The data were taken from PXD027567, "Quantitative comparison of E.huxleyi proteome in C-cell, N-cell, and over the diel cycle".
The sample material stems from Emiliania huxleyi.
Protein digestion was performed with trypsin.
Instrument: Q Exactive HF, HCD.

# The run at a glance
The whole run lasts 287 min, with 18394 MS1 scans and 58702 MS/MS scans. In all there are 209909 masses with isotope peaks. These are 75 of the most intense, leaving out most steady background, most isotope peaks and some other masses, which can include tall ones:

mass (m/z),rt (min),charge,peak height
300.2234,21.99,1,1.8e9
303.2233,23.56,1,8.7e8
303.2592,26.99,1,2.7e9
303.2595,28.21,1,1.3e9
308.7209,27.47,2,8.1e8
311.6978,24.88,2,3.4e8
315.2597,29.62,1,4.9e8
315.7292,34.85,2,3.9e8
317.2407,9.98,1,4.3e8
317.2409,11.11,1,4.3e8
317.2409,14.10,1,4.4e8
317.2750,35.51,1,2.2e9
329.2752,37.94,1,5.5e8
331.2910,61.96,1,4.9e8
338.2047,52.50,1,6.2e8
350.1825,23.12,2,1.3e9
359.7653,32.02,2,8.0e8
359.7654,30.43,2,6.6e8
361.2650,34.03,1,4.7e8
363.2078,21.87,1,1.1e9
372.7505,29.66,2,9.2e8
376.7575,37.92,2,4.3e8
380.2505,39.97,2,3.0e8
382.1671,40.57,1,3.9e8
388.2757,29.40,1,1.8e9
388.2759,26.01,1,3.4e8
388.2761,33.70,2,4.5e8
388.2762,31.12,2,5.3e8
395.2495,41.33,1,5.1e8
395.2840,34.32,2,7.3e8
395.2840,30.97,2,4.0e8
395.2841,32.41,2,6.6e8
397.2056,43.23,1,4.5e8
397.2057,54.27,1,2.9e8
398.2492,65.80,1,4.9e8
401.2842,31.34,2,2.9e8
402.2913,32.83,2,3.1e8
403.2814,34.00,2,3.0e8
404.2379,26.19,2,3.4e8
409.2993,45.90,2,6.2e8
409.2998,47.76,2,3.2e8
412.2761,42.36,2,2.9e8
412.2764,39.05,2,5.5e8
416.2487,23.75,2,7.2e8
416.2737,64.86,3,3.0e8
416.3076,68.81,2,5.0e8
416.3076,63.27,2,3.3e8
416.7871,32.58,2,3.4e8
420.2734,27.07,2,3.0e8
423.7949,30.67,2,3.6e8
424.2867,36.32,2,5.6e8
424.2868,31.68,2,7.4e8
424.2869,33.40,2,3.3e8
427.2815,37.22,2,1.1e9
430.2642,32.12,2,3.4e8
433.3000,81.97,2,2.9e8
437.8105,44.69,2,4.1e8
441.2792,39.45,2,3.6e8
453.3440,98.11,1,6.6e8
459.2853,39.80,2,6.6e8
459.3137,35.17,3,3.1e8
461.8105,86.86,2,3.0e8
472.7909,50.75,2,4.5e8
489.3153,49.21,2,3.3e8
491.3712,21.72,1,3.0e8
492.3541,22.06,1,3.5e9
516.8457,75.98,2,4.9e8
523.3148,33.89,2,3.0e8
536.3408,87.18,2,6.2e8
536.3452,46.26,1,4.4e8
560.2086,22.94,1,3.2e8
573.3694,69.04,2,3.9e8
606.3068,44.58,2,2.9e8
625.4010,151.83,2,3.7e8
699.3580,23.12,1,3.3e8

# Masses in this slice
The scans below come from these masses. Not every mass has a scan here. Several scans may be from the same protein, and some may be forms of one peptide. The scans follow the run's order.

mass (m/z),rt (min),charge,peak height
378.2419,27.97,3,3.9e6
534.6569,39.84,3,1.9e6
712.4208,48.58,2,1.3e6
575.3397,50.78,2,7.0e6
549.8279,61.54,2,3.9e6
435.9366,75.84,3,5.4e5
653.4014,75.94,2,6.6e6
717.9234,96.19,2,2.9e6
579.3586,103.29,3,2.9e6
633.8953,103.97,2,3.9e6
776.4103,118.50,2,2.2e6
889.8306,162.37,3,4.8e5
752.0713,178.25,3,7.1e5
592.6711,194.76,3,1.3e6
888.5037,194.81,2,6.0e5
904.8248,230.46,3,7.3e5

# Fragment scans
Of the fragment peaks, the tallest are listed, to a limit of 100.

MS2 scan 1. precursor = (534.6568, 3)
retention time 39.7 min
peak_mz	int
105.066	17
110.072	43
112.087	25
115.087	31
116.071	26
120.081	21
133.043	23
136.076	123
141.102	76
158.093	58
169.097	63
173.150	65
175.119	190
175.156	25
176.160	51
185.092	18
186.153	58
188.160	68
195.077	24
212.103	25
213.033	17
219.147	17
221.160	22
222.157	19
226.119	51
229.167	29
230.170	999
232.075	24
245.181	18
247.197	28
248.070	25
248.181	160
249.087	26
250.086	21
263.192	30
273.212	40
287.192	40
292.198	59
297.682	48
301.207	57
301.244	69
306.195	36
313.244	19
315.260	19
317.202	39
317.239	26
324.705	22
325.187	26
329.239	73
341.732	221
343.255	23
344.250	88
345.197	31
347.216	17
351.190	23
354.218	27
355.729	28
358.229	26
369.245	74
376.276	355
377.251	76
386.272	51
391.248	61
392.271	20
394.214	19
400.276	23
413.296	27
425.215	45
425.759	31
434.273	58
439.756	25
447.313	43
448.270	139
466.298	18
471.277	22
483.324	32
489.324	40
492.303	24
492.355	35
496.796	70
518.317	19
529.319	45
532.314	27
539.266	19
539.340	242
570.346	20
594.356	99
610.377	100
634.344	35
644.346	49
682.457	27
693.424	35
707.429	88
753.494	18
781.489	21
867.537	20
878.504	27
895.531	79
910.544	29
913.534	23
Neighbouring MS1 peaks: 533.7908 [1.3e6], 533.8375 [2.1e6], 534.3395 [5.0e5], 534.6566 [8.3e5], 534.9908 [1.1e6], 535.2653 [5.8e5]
Interpreted peaks: 376.28 y1 +K[TMT6plex], 539.34 y2 +Y, 610.38 y3 +A, 707.43 y4 +P, 354.22 y4^2, 386.27 b1 +[TMT6plex]-R, 483.32 b2 +P, 306.20 b3^2 +Q, 355.73 b4^2 +V, 781.49 b5 +A, 391.25 b5^2, 895.53 b6 +N, 448.27 b6^2, 496.80 b7^2 +P, 532.31 b8^2 +A, 466.30 b2-NH3, 594.36 b3-NH3, 297.68 b3-NH3^2, 693.42 b4-NH3, 347.22 b4-NH3^2, 878.50 b6-NH3, 439.76 b6-NH3^2, 753.49 a5, 867.54 a6, 325.19 internal PQV, 112.09 imm(R-NH3), 136.08 imm(Y), 230.17 whole tag
Match: [TMT6plex]-RPQVANPAYK[TMT6plex] (confidence 99%)
Source protein: Calnexin (EMIHUDRAFT_435301, R1CQD6)

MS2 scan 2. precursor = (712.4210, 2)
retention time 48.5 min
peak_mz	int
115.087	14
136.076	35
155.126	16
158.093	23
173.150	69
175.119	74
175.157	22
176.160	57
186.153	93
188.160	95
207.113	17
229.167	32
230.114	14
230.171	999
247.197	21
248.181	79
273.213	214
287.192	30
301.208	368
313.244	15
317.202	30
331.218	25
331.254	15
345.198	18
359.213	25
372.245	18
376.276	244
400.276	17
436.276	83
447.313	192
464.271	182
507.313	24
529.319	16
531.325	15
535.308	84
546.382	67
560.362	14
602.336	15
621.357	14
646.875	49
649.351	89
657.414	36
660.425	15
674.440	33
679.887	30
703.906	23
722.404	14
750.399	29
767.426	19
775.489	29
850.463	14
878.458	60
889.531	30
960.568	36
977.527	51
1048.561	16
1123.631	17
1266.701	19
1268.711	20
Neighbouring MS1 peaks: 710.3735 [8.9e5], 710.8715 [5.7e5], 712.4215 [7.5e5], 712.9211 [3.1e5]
Interpreted peaks: 376.28 y1 +K[TMT6plex], 447.31 y2 +A, 546.38 y3 +V, 674.44 y4 +Q, 775.49 y5 +T, 889.53 y6 +N, 960.57 y7 +A, 1123.63 y8 +Y, 301.21 b1 +[TMT6plex]-A, 464.27 b2 +Y, 535.31 b3 +A, 649.35 b4 +N, 750.40 b5 +T, 878.46 b6 +Q, 977.53 b7 +V, 1048.56 b8 +A, 657.41 y4-NH3, 273.21 a1, 436.28 a2, 507.31 a3, 621.36 a4, 722.40 a5, 850.46 a6, 703.91 precursor-NH3^2, 230.11 internal TQ, 136.08 imm(Y), 230.17 whole tag
Match: [TMT6plex]-AYANTQVAK[TMT6plex] (confidence 99%)
Source protein: B30.2/SPRY domain-containing protein (EHUX00137_LOCUS26241, A0A7S3SSY6)

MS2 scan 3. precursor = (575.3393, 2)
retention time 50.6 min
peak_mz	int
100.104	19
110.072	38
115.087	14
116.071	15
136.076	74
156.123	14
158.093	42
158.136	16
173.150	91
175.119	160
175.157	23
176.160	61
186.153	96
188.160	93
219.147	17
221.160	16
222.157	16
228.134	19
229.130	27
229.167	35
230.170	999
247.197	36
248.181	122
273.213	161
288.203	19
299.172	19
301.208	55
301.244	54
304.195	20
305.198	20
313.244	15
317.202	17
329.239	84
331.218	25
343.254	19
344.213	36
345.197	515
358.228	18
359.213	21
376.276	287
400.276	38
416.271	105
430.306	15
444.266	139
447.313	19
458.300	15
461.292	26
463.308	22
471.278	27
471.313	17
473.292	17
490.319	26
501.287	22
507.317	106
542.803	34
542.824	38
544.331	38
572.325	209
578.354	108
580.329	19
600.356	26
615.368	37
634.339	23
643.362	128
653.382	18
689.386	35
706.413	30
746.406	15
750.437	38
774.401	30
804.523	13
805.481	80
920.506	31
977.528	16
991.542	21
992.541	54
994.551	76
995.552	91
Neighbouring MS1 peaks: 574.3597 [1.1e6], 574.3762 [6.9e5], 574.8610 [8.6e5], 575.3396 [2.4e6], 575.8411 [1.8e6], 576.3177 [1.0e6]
Interpreted peaks: 376.28 y1 +K[TMT6plex], 507.32 y2 +M, 578.35 y3 +A, 301.21 b1 +[TMT6plex]-A, 501.29 b3 +AE, 572.33 b4 +A, 643.36 b5 +A, 774.40 b6 +M, 273.21 a1, 473.29 a3, 544.33 a4, 615.37 a5, 746.41 a6, 230.17 whole tag
Match: [TMT6plex]-AAEAAMK[TMT6plex] (confidence 65%)
Source protein: B30.2/SPRY domain-containing protein (EHUX00137_LOCUS26241, A0A7S3SSY6), if the peptide is right

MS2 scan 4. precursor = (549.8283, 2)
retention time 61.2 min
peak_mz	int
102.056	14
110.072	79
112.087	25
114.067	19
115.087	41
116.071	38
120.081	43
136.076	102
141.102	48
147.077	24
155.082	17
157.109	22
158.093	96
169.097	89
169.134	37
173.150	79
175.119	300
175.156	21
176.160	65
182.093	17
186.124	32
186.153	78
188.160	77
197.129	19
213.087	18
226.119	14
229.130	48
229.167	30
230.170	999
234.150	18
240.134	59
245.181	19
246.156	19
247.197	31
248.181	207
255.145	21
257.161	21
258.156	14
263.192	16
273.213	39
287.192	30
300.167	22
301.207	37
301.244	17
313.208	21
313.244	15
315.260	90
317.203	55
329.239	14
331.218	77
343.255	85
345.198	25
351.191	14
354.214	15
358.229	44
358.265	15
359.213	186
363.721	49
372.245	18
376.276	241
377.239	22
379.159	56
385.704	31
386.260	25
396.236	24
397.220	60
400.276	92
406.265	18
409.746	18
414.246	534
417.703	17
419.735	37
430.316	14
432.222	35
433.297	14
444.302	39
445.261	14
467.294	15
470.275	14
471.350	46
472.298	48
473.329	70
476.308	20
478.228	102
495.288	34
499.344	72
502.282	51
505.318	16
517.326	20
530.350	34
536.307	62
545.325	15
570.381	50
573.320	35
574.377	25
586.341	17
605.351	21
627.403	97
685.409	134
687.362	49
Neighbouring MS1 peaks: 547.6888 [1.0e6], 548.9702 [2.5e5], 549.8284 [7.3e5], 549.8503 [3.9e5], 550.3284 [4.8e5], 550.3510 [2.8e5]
Interpreted peaks: 175.12 y1 +R, 246.16 y2 +A, 414.25 y4 +PA, 343.26 b1 +[TMT6plex]-L, 400.28 b2 +G, 499.34 b3 +V, 570.38 b4 +A, 685.41 b5 +D, 157.11 y1-H2O, 158.09 y1-NH3, 229.13 y2-NH3, 300.17 y3-NH3, 396.24 y4-H2O, 397.22 y4-NH3, 315.26 a1, 471.35 a3, 240.13 internal PAA, 112.09 imm(R-NH3), 230.17 whole tag
Match: [TMT6plex]-LGVADPAAR (confidence 85%)
Source protein: B30.2/SPRY domain-containing protein (EHUX00137_LOCUS26241, A0A7S3SSY6)

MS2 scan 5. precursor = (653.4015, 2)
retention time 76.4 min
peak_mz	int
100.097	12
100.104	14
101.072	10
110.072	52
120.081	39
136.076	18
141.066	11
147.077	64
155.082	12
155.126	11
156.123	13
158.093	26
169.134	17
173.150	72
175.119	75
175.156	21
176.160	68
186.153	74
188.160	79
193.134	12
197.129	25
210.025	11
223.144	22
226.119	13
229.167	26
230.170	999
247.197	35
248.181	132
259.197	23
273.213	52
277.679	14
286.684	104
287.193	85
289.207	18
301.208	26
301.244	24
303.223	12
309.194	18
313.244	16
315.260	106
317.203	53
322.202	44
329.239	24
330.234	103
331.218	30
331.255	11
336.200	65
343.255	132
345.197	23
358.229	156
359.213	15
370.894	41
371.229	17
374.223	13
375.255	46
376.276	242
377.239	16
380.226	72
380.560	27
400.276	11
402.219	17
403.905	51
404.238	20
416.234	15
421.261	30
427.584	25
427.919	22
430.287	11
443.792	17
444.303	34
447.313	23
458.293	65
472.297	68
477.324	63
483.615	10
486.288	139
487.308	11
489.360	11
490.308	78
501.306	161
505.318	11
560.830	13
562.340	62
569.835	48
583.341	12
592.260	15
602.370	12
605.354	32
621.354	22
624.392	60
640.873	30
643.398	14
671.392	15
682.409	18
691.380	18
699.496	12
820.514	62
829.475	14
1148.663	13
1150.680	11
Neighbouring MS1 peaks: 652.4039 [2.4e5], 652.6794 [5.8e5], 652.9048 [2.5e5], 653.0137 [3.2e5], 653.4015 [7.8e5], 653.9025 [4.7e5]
Interpreted peaks: 376.28 y1 +K[TMT6plex], 477.32 y2 +T, 624.39 y3 +F, 820.51 y5 +PV, 287.19 b1 +[TMT6plex]-G, 358.23 b2 +A, 486.29 b3 +Q, 583.34 b4 +P, 682.41 b5 +V, 829.48 b6 +F, 501.31 y7-H2O^2, 259.20 a1, 330.23 a2, 458.29 a3, 101.07 imm(Q), 120.08 imm(F), 230.17 whole tag
Match: [TMT6plex]-GAQPVFTK[TMT6plex] (confidence 99%)
Source protein: Putative peroxisomal membrane protein (EMIHUDRAFT_442561, R1F4P5)

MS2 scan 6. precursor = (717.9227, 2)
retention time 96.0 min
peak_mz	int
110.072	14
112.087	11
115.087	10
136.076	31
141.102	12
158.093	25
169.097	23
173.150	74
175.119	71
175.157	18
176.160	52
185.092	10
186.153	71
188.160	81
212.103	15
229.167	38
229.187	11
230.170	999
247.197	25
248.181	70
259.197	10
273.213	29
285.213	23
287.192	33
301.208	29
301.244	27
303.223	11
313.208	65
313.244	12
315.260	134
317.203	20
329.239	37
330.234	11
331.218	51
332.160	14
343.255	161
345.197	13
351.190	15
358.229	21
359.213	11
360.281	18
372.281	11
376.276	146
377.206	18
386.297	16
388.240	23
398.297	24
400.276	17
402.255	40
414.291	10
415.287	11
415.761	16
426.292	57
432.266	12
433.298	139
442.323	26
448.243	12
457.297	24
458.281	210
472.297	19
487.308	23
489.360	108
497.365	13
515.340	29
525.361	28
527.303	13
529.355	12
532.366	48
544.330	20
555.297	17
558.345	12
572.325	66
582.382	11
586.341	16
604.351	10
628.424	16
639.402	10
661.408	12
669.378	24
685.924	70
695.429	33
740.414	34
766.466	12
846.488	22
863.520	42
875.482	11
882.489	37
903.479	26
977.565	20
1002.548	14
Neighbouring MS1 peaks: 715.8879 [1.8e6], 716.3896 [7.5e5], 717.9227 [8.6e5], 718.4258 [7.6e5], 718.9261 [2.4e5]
Interpreted peaks: 376.28 y1 +K[TMT6plex], 433.30 y2 +G, 532.37 y3 +V, 695.43 y4 +Y, 766.47 y5 +A, 863.52 y6 +P, 432.27 y6^2, 977.57 y7 +N, 343.26 b1 +[TMT6plex]-I, 458.28 b2 +D, 572.33 b3 +N, 669.38 b4 +P, 740.41 b5 +A, 903.48 b6 +Y, 1002.55 b7 +V, 415.29 y2-H2O, 515.34 y3-NH3, 846.49 y6-NH3, 555.30 b3-NH3, 315.26 a1, 544.33 a3, 875.48 a6, 332.16 internal PAY, 136.08 imm(Y), 230.17 whole tag
Match: [TMT6plex]-IDNPAYVGK[TMT6plex] (confidence 99%)
Source protein: Calnexin (EMIHUDRAFT_435301, R1CQD6)

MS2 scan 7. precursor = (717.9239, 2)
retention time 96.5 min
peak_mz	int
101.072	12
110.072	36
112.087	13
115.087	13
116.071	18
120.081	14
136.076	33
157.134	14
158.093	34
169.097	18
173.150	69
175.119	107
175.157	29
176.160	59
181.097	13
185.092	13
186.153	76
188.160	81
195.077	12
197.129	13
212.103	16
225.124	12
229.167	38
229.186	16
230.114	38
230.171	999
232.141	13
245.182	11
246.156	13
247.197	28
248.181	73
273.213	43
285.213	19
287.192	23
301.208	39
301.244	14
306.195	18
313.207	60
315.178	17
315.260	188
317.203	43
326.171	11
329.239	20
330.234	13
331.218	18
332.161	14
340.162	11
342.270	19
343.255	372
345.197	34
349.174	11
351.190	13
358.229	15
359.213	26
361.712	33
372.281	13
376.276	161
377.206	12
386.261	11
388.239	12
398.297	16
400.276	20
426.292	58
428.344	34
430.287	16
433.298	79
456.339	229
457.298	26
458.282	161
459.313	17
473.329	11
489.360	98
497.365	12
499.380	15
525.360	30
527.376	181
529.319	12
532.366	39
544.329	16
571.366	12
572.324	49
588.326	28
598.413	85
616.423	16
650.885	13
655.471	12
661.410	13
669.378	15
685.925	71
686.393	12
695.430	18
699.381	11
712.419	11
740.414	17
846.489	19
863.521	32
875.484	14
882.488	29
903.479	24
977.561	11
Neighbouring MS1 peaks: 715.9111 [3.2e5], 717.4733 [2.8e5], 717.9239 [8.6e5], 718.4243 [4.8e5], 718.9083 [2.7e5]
The same precursor as scan 6. Shared peaks include scan 6's b5, b6, y1, y2, y3, y4, y6 and y7.
Interpreted peaks: 376.28 y1 +K[TMT6plex], 433.30 y2 +G, 532.37 y3 +V, 695.43 y4 +Y, 863.52 y6 +PA, 977.56 y7 +N, 343.26 b1 +[TMT6plex]-I, 458.28 b2 +D, 572.32 b3 +N, 669.38 b4 +P, 740.41 b5 +A, 903.48 b6 +Y, 846.49 y6-NH3, 315.26 a1, 430.29 a2, 544.33 a3, 712.42 a5, 875.48 a6, 332.16 internal PAY, 136.08 imm(Y), 230.17 whole tag
Match: [TMT6plex]-IDNPAYVGK[TMT6plex] (confidence 99%)
Source protein: Calnexin (EMIHUDRAFT_435301, R1CQD6)

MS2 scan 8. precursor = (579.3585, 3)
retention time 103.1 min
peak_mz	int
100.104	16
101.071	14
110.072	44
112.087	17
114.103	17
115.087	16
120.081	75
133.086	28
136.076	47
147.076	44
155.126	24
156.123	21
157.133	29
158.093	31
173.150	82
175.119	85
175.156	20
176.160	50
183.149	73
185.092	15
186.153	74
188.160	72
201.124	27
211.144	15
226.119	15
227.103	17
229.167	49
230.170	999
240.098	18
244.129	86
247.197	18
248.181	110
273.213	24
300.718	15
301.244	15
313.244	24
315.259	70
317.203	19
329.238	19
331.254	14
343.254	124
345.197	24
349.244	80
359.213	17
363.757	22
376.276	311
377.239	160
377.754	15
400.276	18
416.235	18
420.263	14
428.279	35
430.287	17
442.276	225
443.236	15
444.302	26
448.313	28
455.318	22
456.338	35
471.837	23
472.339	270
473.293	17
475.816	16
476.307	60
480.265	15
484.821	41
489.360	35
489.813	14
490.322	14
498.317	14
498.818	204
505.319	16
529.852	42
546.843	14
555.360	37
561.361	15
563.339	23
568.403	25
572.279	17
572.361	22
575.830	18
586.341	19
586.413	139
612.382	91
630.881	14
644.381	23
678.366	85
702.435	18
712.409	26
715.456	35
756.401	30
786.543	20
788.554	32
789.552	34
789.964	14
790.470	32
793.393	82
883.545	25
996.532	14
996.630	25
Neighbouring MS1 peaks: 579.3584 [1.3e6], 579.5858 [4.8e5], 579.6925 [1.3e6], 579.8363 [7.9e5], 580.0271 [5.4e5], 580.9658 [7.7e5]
Interpreted peaks: 376.28 y1 +K[TMT6plex], 489.36 y2 +I, 586.41 y3 +P, 472.34 y4^2 +K[TMT6plex], 529.85 y5^2 +D, 630.88 y7^2 +SD, 377.24 b1 +[TMT6plex]-F, 476.31 b2 +V, 563.34 b3 +S, 678.37 b4 +D, 793.39 b5 +D, 575.83 b6^2 +K[TMT6plex], 568.40 y3-H2O, 349.24 a1, 448.31 a2, 120.08 imm(F), 230.17 whole tag
Match: [TMT6plex]-FVSDDK[TMT6plex]PIK[TMT6plex] (confidence 99%)
Source protein: Ubiquitin-like domain-containing protein (EMIHUDRAFT_317967, R1BQ98)

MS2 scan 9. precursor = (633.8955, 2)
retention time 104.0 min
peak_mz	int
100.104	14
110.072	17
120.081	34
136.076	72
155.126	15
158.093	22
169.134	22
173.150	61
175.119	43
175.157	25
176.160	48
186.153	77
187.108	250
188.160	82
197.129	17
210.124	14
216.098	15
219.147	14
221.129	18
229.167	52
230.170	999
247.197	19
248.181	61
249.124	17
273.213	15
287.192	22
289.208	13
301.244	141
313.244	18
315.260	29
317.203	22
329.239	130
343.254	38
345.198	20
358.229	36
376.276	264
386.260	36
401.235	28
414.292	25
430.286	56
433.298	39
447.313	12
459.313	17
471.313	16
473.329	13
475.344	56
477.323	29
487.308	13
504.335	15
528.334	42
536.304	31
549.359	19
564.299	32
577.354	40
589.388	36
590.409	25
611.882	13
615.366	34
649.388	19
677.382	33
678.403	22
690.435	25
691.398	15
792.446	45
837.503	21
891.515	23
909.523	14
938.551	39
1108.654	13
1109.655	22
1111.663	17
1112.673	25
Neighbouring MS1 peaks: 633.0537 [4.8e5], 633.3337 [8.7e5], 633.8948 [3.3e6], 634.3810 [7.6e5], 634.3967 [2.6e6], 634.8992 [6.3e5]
Interpreted peaks: 376.28 y1 +K[TMT6plex], 475.34 y2 +V, 589.39 y3 +N, 690.44 y4 +T, 837.50 y5 +F, 938.55 y6 +T, 329.24 b1 +[TMT6plex]-V, 430.29 b2 +T, 577.35 b3 +F, 678.40 b4 +T, 792.45 b5 +N, 891.52 b6 +V, 301.24 a1, 549.36 a3, 120.08 imm(F), 230.17 whole tag
Match: [TMT6plex]-VTFTNVK[TMT6plex] (confidence 99%)
Source protein: Glucokinase (EHUX00137_LOCUS8268, A0A6U8Q904)

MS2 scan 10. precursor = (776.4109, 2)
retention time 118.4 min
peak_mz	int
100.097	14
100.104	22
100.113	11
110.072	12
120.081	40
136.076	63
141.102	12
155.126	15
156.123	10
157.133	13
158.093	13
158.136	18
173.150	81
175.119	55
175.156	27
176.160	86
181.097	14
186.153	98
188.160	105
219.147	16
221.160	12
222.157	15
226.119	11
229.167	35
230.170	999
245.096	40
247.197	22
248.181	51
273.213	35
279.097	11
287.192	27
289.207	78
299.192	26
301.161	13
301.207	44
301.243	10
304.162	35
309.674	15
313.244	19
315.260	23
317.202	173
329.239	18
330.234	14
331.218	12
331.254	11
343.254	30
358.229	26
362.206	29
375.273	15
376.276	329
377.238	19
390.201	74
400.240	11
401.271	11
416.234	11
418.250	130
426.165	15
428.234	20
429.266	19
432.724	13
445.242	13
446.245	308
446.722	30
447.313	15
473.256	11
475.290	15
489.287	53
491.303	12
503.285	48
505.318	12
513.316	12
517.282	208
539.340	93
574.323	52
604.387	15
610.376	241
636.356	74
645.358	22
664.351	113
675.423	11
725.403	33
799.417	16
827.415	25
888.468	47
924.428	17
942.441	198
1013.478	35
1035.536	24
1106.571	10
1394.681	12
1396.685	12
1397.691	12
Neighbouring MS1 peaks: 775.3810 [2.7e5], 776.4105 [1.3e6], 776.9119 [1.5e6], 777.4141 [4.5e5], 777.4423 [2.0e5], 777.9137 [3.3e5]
Interpreted peaks: 376.28 y1 +K[TMT6plex], 539.34 y2 +Y, 610.38 y3 +A, 725.40 y4 +D, 888.47 y5 +Y, 1035.54 y6 +F, 1106.57 y7 +A, 317.20 b1 +[TMT6plex]-S, 446.25 b2 +E, 517.28 b3 +A, 664.35 b4 +F, 827.42 b5 +Y, 942.44 b6 +D, 1013.48 b7 +A, 428.23 b2-H2O, 924.43 b6-H2O, 289.21 a1, 418.25 a2, 489.29 a3, 636.36 a4, 799.42 a5, 279.10 internal YD, 426.17 internal FYD, 120.08 imm(F), 136.08 imm(Y), 230.17 whole tag
Match: [TMT6plex]-SEAFYDAYK[TMT6plex] (confidence 99%)
Source protein: Glucokinase (EHUX00137_LOCUS8268, A0A6U8Q904)

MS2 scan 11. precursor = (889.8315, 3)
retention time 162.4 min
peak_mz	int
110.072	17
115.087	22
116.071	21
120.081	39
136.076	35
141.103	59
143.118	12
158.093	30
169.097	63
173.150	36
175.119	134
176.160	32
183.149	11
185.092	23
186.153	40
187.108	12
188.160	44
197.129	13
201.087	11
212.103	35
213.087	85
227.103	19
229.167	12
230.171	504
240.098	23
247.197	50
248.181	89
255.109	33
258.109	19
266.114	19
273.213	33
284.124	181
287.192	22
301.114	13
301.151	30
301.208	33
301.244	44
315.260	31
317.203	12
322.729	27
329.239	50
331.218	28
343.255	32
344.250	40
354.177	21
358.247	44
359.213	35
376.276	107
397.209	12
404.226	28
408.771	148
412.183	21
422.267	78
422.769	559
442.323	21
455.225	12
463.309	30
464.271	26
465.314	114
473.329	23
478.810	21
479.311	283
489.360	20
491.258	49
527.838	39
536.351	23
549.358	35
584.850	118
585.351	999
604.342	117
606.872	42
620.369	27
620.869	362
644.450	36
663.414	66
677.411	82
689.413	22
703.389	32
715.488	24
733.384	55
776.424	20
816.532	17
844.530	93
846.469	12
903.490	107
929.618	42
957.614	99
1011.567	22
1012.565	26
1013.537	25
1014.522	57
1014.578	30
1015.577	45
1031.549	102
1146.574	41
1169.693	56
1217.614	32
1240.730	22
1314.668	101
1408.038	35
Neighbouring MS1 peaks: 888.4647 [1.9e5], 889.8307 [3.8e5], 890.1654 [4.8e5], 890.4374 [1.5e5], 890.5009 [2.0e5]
Interpreted peaks: 175.12 y1 +R, 404.23 y4 +SAA, 491.26 y5 +S, 604.34 y6 +L, 733.38 y7 +E, 846.47 y8 +L, 903.49 y9 +G, 1031.55 y10 +Q, 1146.57 y11 +D, 1217.61 y12 +A, 1314.67 y13 +P, 287.19 b1 +[TMT6plex]-G, 644.45 b2 +K[TMT6plex], 322.73 b2^2, 715.49 b3 +A, 358.25 b3^2, 844.53 b4 +E, 422.77 b4^2, 957.61 b5 +L, 479.31 b5^2, 527.84 b6^2 +P, 1169.69 b7 +D, 585.35 b7^2, 1240.73 b8 +A, 620.87 b8^2, 677.41 b9^2 +L, 158.09 y1-NH3, 1013.54 y10-H2O, 1014.52 y10-NH3, 816.53 a4, 929.62 a5, 141.10 internal PA-CO, 169.10 internal PA, 185.09 internal PD-CO, 201.09 internal AE, 213.09 internal PD, 284.12 internal PDA, 301.11 internal DQG, 397.21 internal LPDA, 412.18 internal PADQ, 230.17 whole tag
Match: [TMT6plex]-GK[TMT6plex]AELPDALPADQGLELSSAAR (confidence 99%)
Source protein: Calnexin (EMIHUDRAFT_435301, R1CQD6)

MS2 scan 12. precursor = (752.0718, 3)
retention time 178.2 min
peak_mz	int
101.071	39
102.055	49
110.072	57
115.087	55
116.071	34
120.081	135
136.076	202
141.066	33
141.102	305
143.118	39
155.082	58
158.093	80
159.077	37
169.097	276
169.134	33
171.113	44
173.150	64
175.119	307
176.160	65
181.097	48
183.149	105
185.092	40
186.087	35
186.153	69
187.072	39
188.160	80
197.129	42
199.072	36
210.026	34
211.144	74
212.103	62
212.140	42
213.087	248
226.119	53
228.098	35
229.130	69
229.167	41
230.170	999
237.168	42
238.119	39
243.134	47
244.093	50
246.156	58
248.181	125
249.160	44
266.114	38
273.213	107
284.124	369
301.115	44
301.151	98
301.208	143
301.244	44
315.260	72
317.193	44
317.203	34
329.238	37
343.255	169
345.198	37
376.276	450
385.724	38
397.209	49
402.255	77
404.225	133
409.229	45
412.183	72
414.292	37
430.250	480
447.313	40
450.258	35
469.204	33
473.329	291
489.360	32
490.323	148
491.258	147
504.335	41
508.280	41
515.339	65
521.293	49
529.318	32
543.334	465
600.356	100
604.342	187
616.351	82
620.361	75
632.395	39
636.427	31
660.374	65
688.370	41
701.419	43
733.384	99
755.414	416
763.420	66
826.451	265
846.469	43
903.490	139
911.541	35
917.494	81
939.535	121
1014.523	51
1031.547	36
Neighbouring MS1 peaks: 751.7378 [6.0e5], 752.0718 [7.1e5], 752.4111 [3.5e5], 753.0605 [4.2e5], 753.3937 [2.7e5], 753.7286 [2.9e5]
Interpreted peaks: 175.12 y1 +R, 246.16 y2 +A, 317.19 y3 +A, 404.23 y4 +S, 491.26 y5 +S, 604.34 y6 +L, 733.38 y7 +E, 846.47 y8 +L, 903.49 y9 +G, 1031.55 y10 +Q, 301.21 b1 +[TMT6plex]-A, 430.25 b2 +E, 543.33 b3 +L, 755.41 b5 +PD, 826.45 b6 +A, 939.54 b7 +L, 158.09 y1-NH3, 229.13 y2-NH3, 1014.52 y10-NH3, 273.21 a1, 402.26 a2, 515.34 a3, 911.54 a7, 284.12 internal PDA, 301.12 internal DQG, 397.21 internal LPDA, 412.18 internal PADQ, 469.20 internal PADQG, 101.07 imm(Q), 102.06 imm(E), 230.17 whole tag
Match: [TMT6plex]-AELPDALPADQGLELSSAAR at M+1 (confidence 99%)
Source protein: Calnexin (EMIHUDRAFT_435301, R1CQD6)

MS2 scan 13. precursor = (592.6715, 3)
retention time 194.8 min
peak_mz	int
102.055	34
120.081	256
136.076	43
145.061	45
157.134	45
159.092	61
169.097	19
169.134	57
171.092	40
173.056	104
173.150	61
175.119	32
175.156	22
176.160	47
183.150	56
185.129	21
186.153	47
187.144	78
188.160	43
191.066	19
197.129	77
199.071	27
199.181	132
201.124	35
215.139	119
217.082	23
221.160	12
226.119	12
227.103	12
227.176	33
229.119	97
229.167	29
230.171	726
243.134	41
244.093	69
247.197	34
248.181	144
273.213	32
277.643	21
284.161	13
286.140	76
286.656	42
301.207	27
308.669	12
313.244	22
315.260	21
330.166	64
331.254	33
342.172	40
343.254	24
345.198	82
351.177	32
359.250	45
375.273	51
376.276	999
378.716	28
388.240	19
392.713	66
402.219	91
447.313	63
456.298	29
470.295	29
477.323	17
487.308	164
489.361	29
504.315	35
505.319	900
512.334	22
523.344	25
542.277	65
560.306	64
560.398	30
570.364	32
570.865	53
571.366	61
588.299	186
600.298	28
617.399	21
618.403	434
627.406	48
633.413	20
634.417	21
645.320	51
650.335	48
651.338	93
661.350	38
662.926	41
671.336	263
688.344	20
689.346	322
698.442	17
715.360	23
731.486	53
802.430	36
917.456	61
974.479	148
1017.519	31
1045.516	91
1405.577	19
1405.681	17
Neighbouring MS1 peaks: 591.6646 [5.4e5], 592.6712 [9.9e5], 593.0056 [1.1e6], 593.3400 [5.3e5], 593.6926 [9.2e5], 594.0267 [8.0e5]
Interpreted peaks: 376.28 y1 +K[TMT6plex], 505.32 y2 +E, 618.40 y3 +L, 731.49 y4 +L, 345.20 b1 +[TMT6plex]-D, 402.22 b2 +G, 588.30 b3 +W, 689.35 b4 +T, 802.43 b5 +I, 917.46 b6 +D, 974.48 b7 +G, 1045.52 b8 +A, 359.25 y1-NH3, 487.31 y2-H2O, 671.34 b4-H2O, 560.31 a3, 661.35 a4, 1017.52 a8, 145.06 internal DG-CO, 157.13 internal AL-CO, 173.06 internal DG, 185.13 internal AL, 187.14 internal TI-CO, 197.13 internal TI-H2O, 199.18 internal LL-CO, 201.12 internal ID-CO, 215.14 internal TI, 227.18 internal LL, 229.12 internal ID, 243.13 internal LE, 244.09 internal DGA, 286.14 internal IDG, 330.17 internal TID, 102.06 imm(E), 159.09 imm(W), 230.17 whole tag
Match: [TMT6plex]-DGWTIDGALLEK[TMT6plex] (confidence 99%)
Source protein: Glucokinase (EHUX00137_LOCUS8268, A0A6U8Q904)

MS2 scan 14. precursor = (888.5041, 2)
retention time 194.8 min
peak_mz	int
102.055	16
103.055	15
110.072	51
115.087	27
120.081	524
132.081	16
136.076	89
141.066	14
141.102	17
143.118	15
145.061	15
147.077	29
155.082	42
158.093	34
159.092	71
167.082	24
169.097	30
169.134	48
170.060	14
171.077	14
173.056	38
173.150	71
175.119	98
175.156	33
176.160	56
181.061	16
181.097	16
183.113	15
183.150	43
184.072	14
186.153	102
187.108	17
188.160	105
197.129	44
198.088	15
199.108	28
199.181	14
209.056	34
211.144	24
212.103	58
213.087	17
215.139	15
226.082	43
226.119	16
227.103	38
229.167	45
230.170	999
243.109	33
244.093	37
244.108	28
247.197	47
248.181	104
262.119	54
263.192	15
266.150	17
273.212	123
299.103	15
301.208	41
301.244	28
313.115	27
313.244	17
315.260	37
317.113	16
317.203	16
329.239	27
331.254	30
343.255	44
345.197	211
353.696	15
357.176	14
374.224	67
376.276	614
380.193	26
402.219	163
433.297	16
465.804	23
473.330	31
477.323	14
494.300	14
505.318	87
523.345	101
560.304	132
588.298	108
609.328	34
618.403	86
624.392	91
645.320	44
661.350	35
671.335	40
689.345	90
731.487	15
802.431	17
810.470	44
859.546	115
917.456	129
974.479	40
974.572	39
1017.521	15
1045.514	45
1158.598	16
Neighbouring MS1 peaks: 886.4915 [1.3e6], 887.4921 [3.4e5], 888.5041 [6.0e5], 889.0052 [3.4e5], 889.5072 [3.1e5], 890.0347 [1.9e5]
The same neutral mass as scan 13, at another charge and at about the same time. Shared peaks include that scan's b5, b6, b7, b8, y1, y2, y3 and y4.
Interpreted peaks: 376.28 y1 +K[TMT6plex], 505.32 y2 +E, 618.40 y3 +L, 731.49 y4 +L, 859.55 y6 +GA, 974.57 y7 +D, 345.20 b1 +[TMT6plex]-D, 402.22 b2 +G, 588.30 b3 +W, 689.35 b4 +T, 802.43 b5 +I, 917.46 b6 +D, 974.48 b7 +G, 1045.51 b8 +A, 1158.60 b9 +L, 671.34 b4-H2O, 317.20 a1, 374.22 a2, 560.30 a3, 661.35 a4, 1017.52 a8, 244.09 internal DGA, 357.18 internal IDGA, 102.06 imm(E), 159.09 imm(W), 230.17 whole tag
Match: [TMT6plex]-DGWTIDGALLEK[TMT6plex] (confidence 99%)
Source protein: Glucokinase (EHUX00137_LOCUS8268, A0A6U8Q904)

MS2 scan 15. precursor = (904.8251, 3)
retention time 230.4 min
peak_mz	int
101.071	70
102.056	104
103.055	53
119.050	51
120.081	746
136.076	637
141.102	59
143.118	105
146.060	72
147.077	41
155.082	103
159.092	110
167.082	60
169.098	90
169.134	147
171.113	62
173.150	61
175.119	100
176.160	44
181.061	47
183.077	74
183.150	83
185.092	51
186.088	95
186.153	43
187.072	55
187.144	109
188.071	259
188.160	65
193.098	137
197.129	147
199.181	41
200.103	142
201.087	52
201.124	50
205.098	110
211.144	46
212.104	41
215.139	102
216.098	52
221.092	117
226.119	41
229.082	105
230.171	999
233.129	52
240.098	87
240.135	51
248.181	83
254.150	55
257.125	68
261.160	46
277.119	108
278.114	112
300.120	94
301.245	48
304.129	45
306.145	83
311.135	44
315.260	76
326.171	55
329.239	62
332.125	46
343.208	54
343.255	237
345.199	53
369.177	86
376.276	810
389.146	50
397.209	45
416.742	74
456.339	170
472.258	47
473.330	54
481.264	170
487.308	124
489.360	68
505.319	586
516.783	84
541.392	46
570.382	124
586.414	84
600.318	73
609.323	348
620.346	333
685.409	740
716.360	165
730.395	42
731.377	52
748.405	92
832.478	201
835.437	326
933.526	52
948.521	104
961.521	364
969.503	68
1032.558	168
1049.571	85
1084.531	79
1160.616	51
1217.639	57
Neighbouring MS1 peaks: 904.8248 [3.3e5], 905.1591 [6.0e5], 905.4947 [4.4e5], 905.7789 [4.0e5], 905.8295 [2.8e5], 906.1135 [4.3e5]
Interpreted peaks: 376.28 y1 +K[TMT6plex], 505.32 y2 +E, 620.35 y3 +D, 748.41 y4 +Q, 835.44 y5 +S, 948.52 y6 +L, 1049.57 y7 +T, 343.26 b1 +[TMT6plex]-L, 456.34 b2 +I, 570.38 b3 +N, 685.41 b4 +D, 832.48 b5 +F, 961.52 b6 +E, 1032.56 b7 +A, 1160.62 b8 +Q, 1217.64 b9 +G, 487.31 y2-H2O, 730.40 y4-H2O, 731.38 y4-NH3, 315.26 a1, 933.53 a6, 143.12 internal GL-CO, 171.11 internal GL, 183.08 internal EA-H2O, 186.09 internal QG, 187.14 internal LT-CO, 193.10 internal GY-CO, 197.13 internal LT-H2O, 200.10 internal AQ, 201.09 internal EA, 201.12 internal LS, 215.14 internal LT, 216.10 internal SQ, 221.09 internal GY, 257.13 internal AQG, 277.12 internal FE, 278.11 internal GYG, 101.07 imm(Q), 102.06 imm(E), 120.08 imm(F), 136.08 imm(Y), 230.17 whole tag
Match: [TMT6plex]-LINDFEAQGYGLLTLSQDEK[TMT6plex] (confidence 99%)
Source protein: Glucokinase (EHUX00137_LOCUS8268, A0A6U8Q904)

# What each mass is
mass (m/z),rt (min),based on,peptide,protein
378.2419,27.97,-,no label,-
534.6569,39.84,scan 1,[TMT6plex]-RPQVANPAYK[TMT6plex],Calnexin (R1CQD6)
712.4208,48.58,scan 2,[TMT6plex]-AYANTQVAK[TMT6plex],B30.2/SPRY domain-containing protein (A0A7S3SSY6)
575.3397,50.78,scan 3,[TMT6plex]-AAEAAMK[TMT6plex] (uncertain),"B30.2/SPRY domain-containing protein (A0A7S3SSY6), if the peptide is right"
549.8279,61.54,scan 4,[TMT6plex]-LGVADPAAR,B30.2/SPRY domain-containing protein (A0A7S3SSY6)
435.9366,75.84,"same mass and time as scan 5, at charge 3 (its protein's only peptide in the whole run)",[TMT6plex]-GAQPVFTK[TMT6plex],Putative peroxisomal membrane protein (R1F4P5) (rests on one peptide)
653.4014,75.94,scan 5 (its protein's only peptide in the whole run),[TMT6plex]-GAQPVFTK[TMT6plex],Putative peroxisomal membrane protein (R1F4P5) (rests on one peptide)
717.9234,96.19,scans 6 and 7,[TMT6plex]-IDNPAYVGK[TMT6plex],Calnexin (R1CQD6)
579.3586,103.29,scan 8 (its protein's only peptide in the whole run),[TMT6plex]-FVSDDK[TMT6plex]PIK[TMT6plex],Ubiquitin-like domain-containing protein (R1BQ98) (rests on one peptide)
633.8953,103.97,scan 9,[TMT6plex]-VTFTNVK[TMT6plex],Glucokinase (A0A6U8Q904)
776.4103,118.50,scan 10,[TMT6plex]-SEAFYDAYK[TMT6plex],Glucokinase (A0A6U8Q904)
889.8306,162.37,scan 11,[TMT6plex]-GK[TMT6plex]AELPDALPADQGLELSSAAR,Calnexin (R1CQD6)
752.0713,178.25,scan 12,[TMT6plex]-AELPDALPADQGLELSSAAR at M+1,Calnexin (R1CQD6)
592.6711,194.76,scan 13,[TMT6plex]-DGWTIDGALLEK[TMT6plex],Glucokinase (A0A6U8Q904)
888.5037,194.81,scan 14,[TMT6plex]-DGWTIDGALLEK[TMT6plex],Glucokinase (A0A6U8Q904)
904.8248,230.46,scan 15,[TMT6plex]-LINDFEAQGYGLLTLSQDEK[TMT6plex],Glucokinase (A0A6U8Q904)

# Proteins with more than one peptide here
- Scans 1, 6, 7, 11 and 12: 4 peptides of Calnexin (EMIHUDRAFT_435301, R1CQD6). These scans cover residues 66-87, 330-339 and 347-355 of its 539 residues.
- Scans 2 and 4: 2 peptides of B30.2/SPRY domain-containing protein (EHUX00137_LOCUS26241, A0A7S3SSY6). These scans cover residues 113-121 and 126-134 of its 445 residues. Scan 3 may belong here too.
- Scans 9, 10, 13, 14 and 15: 4 peptides of Glucokinase (EHUX00137_LOCUS8268, A0A6U8Q904). These scans cover residues 143-161, 170-189 and 374-382 of its 418 residues.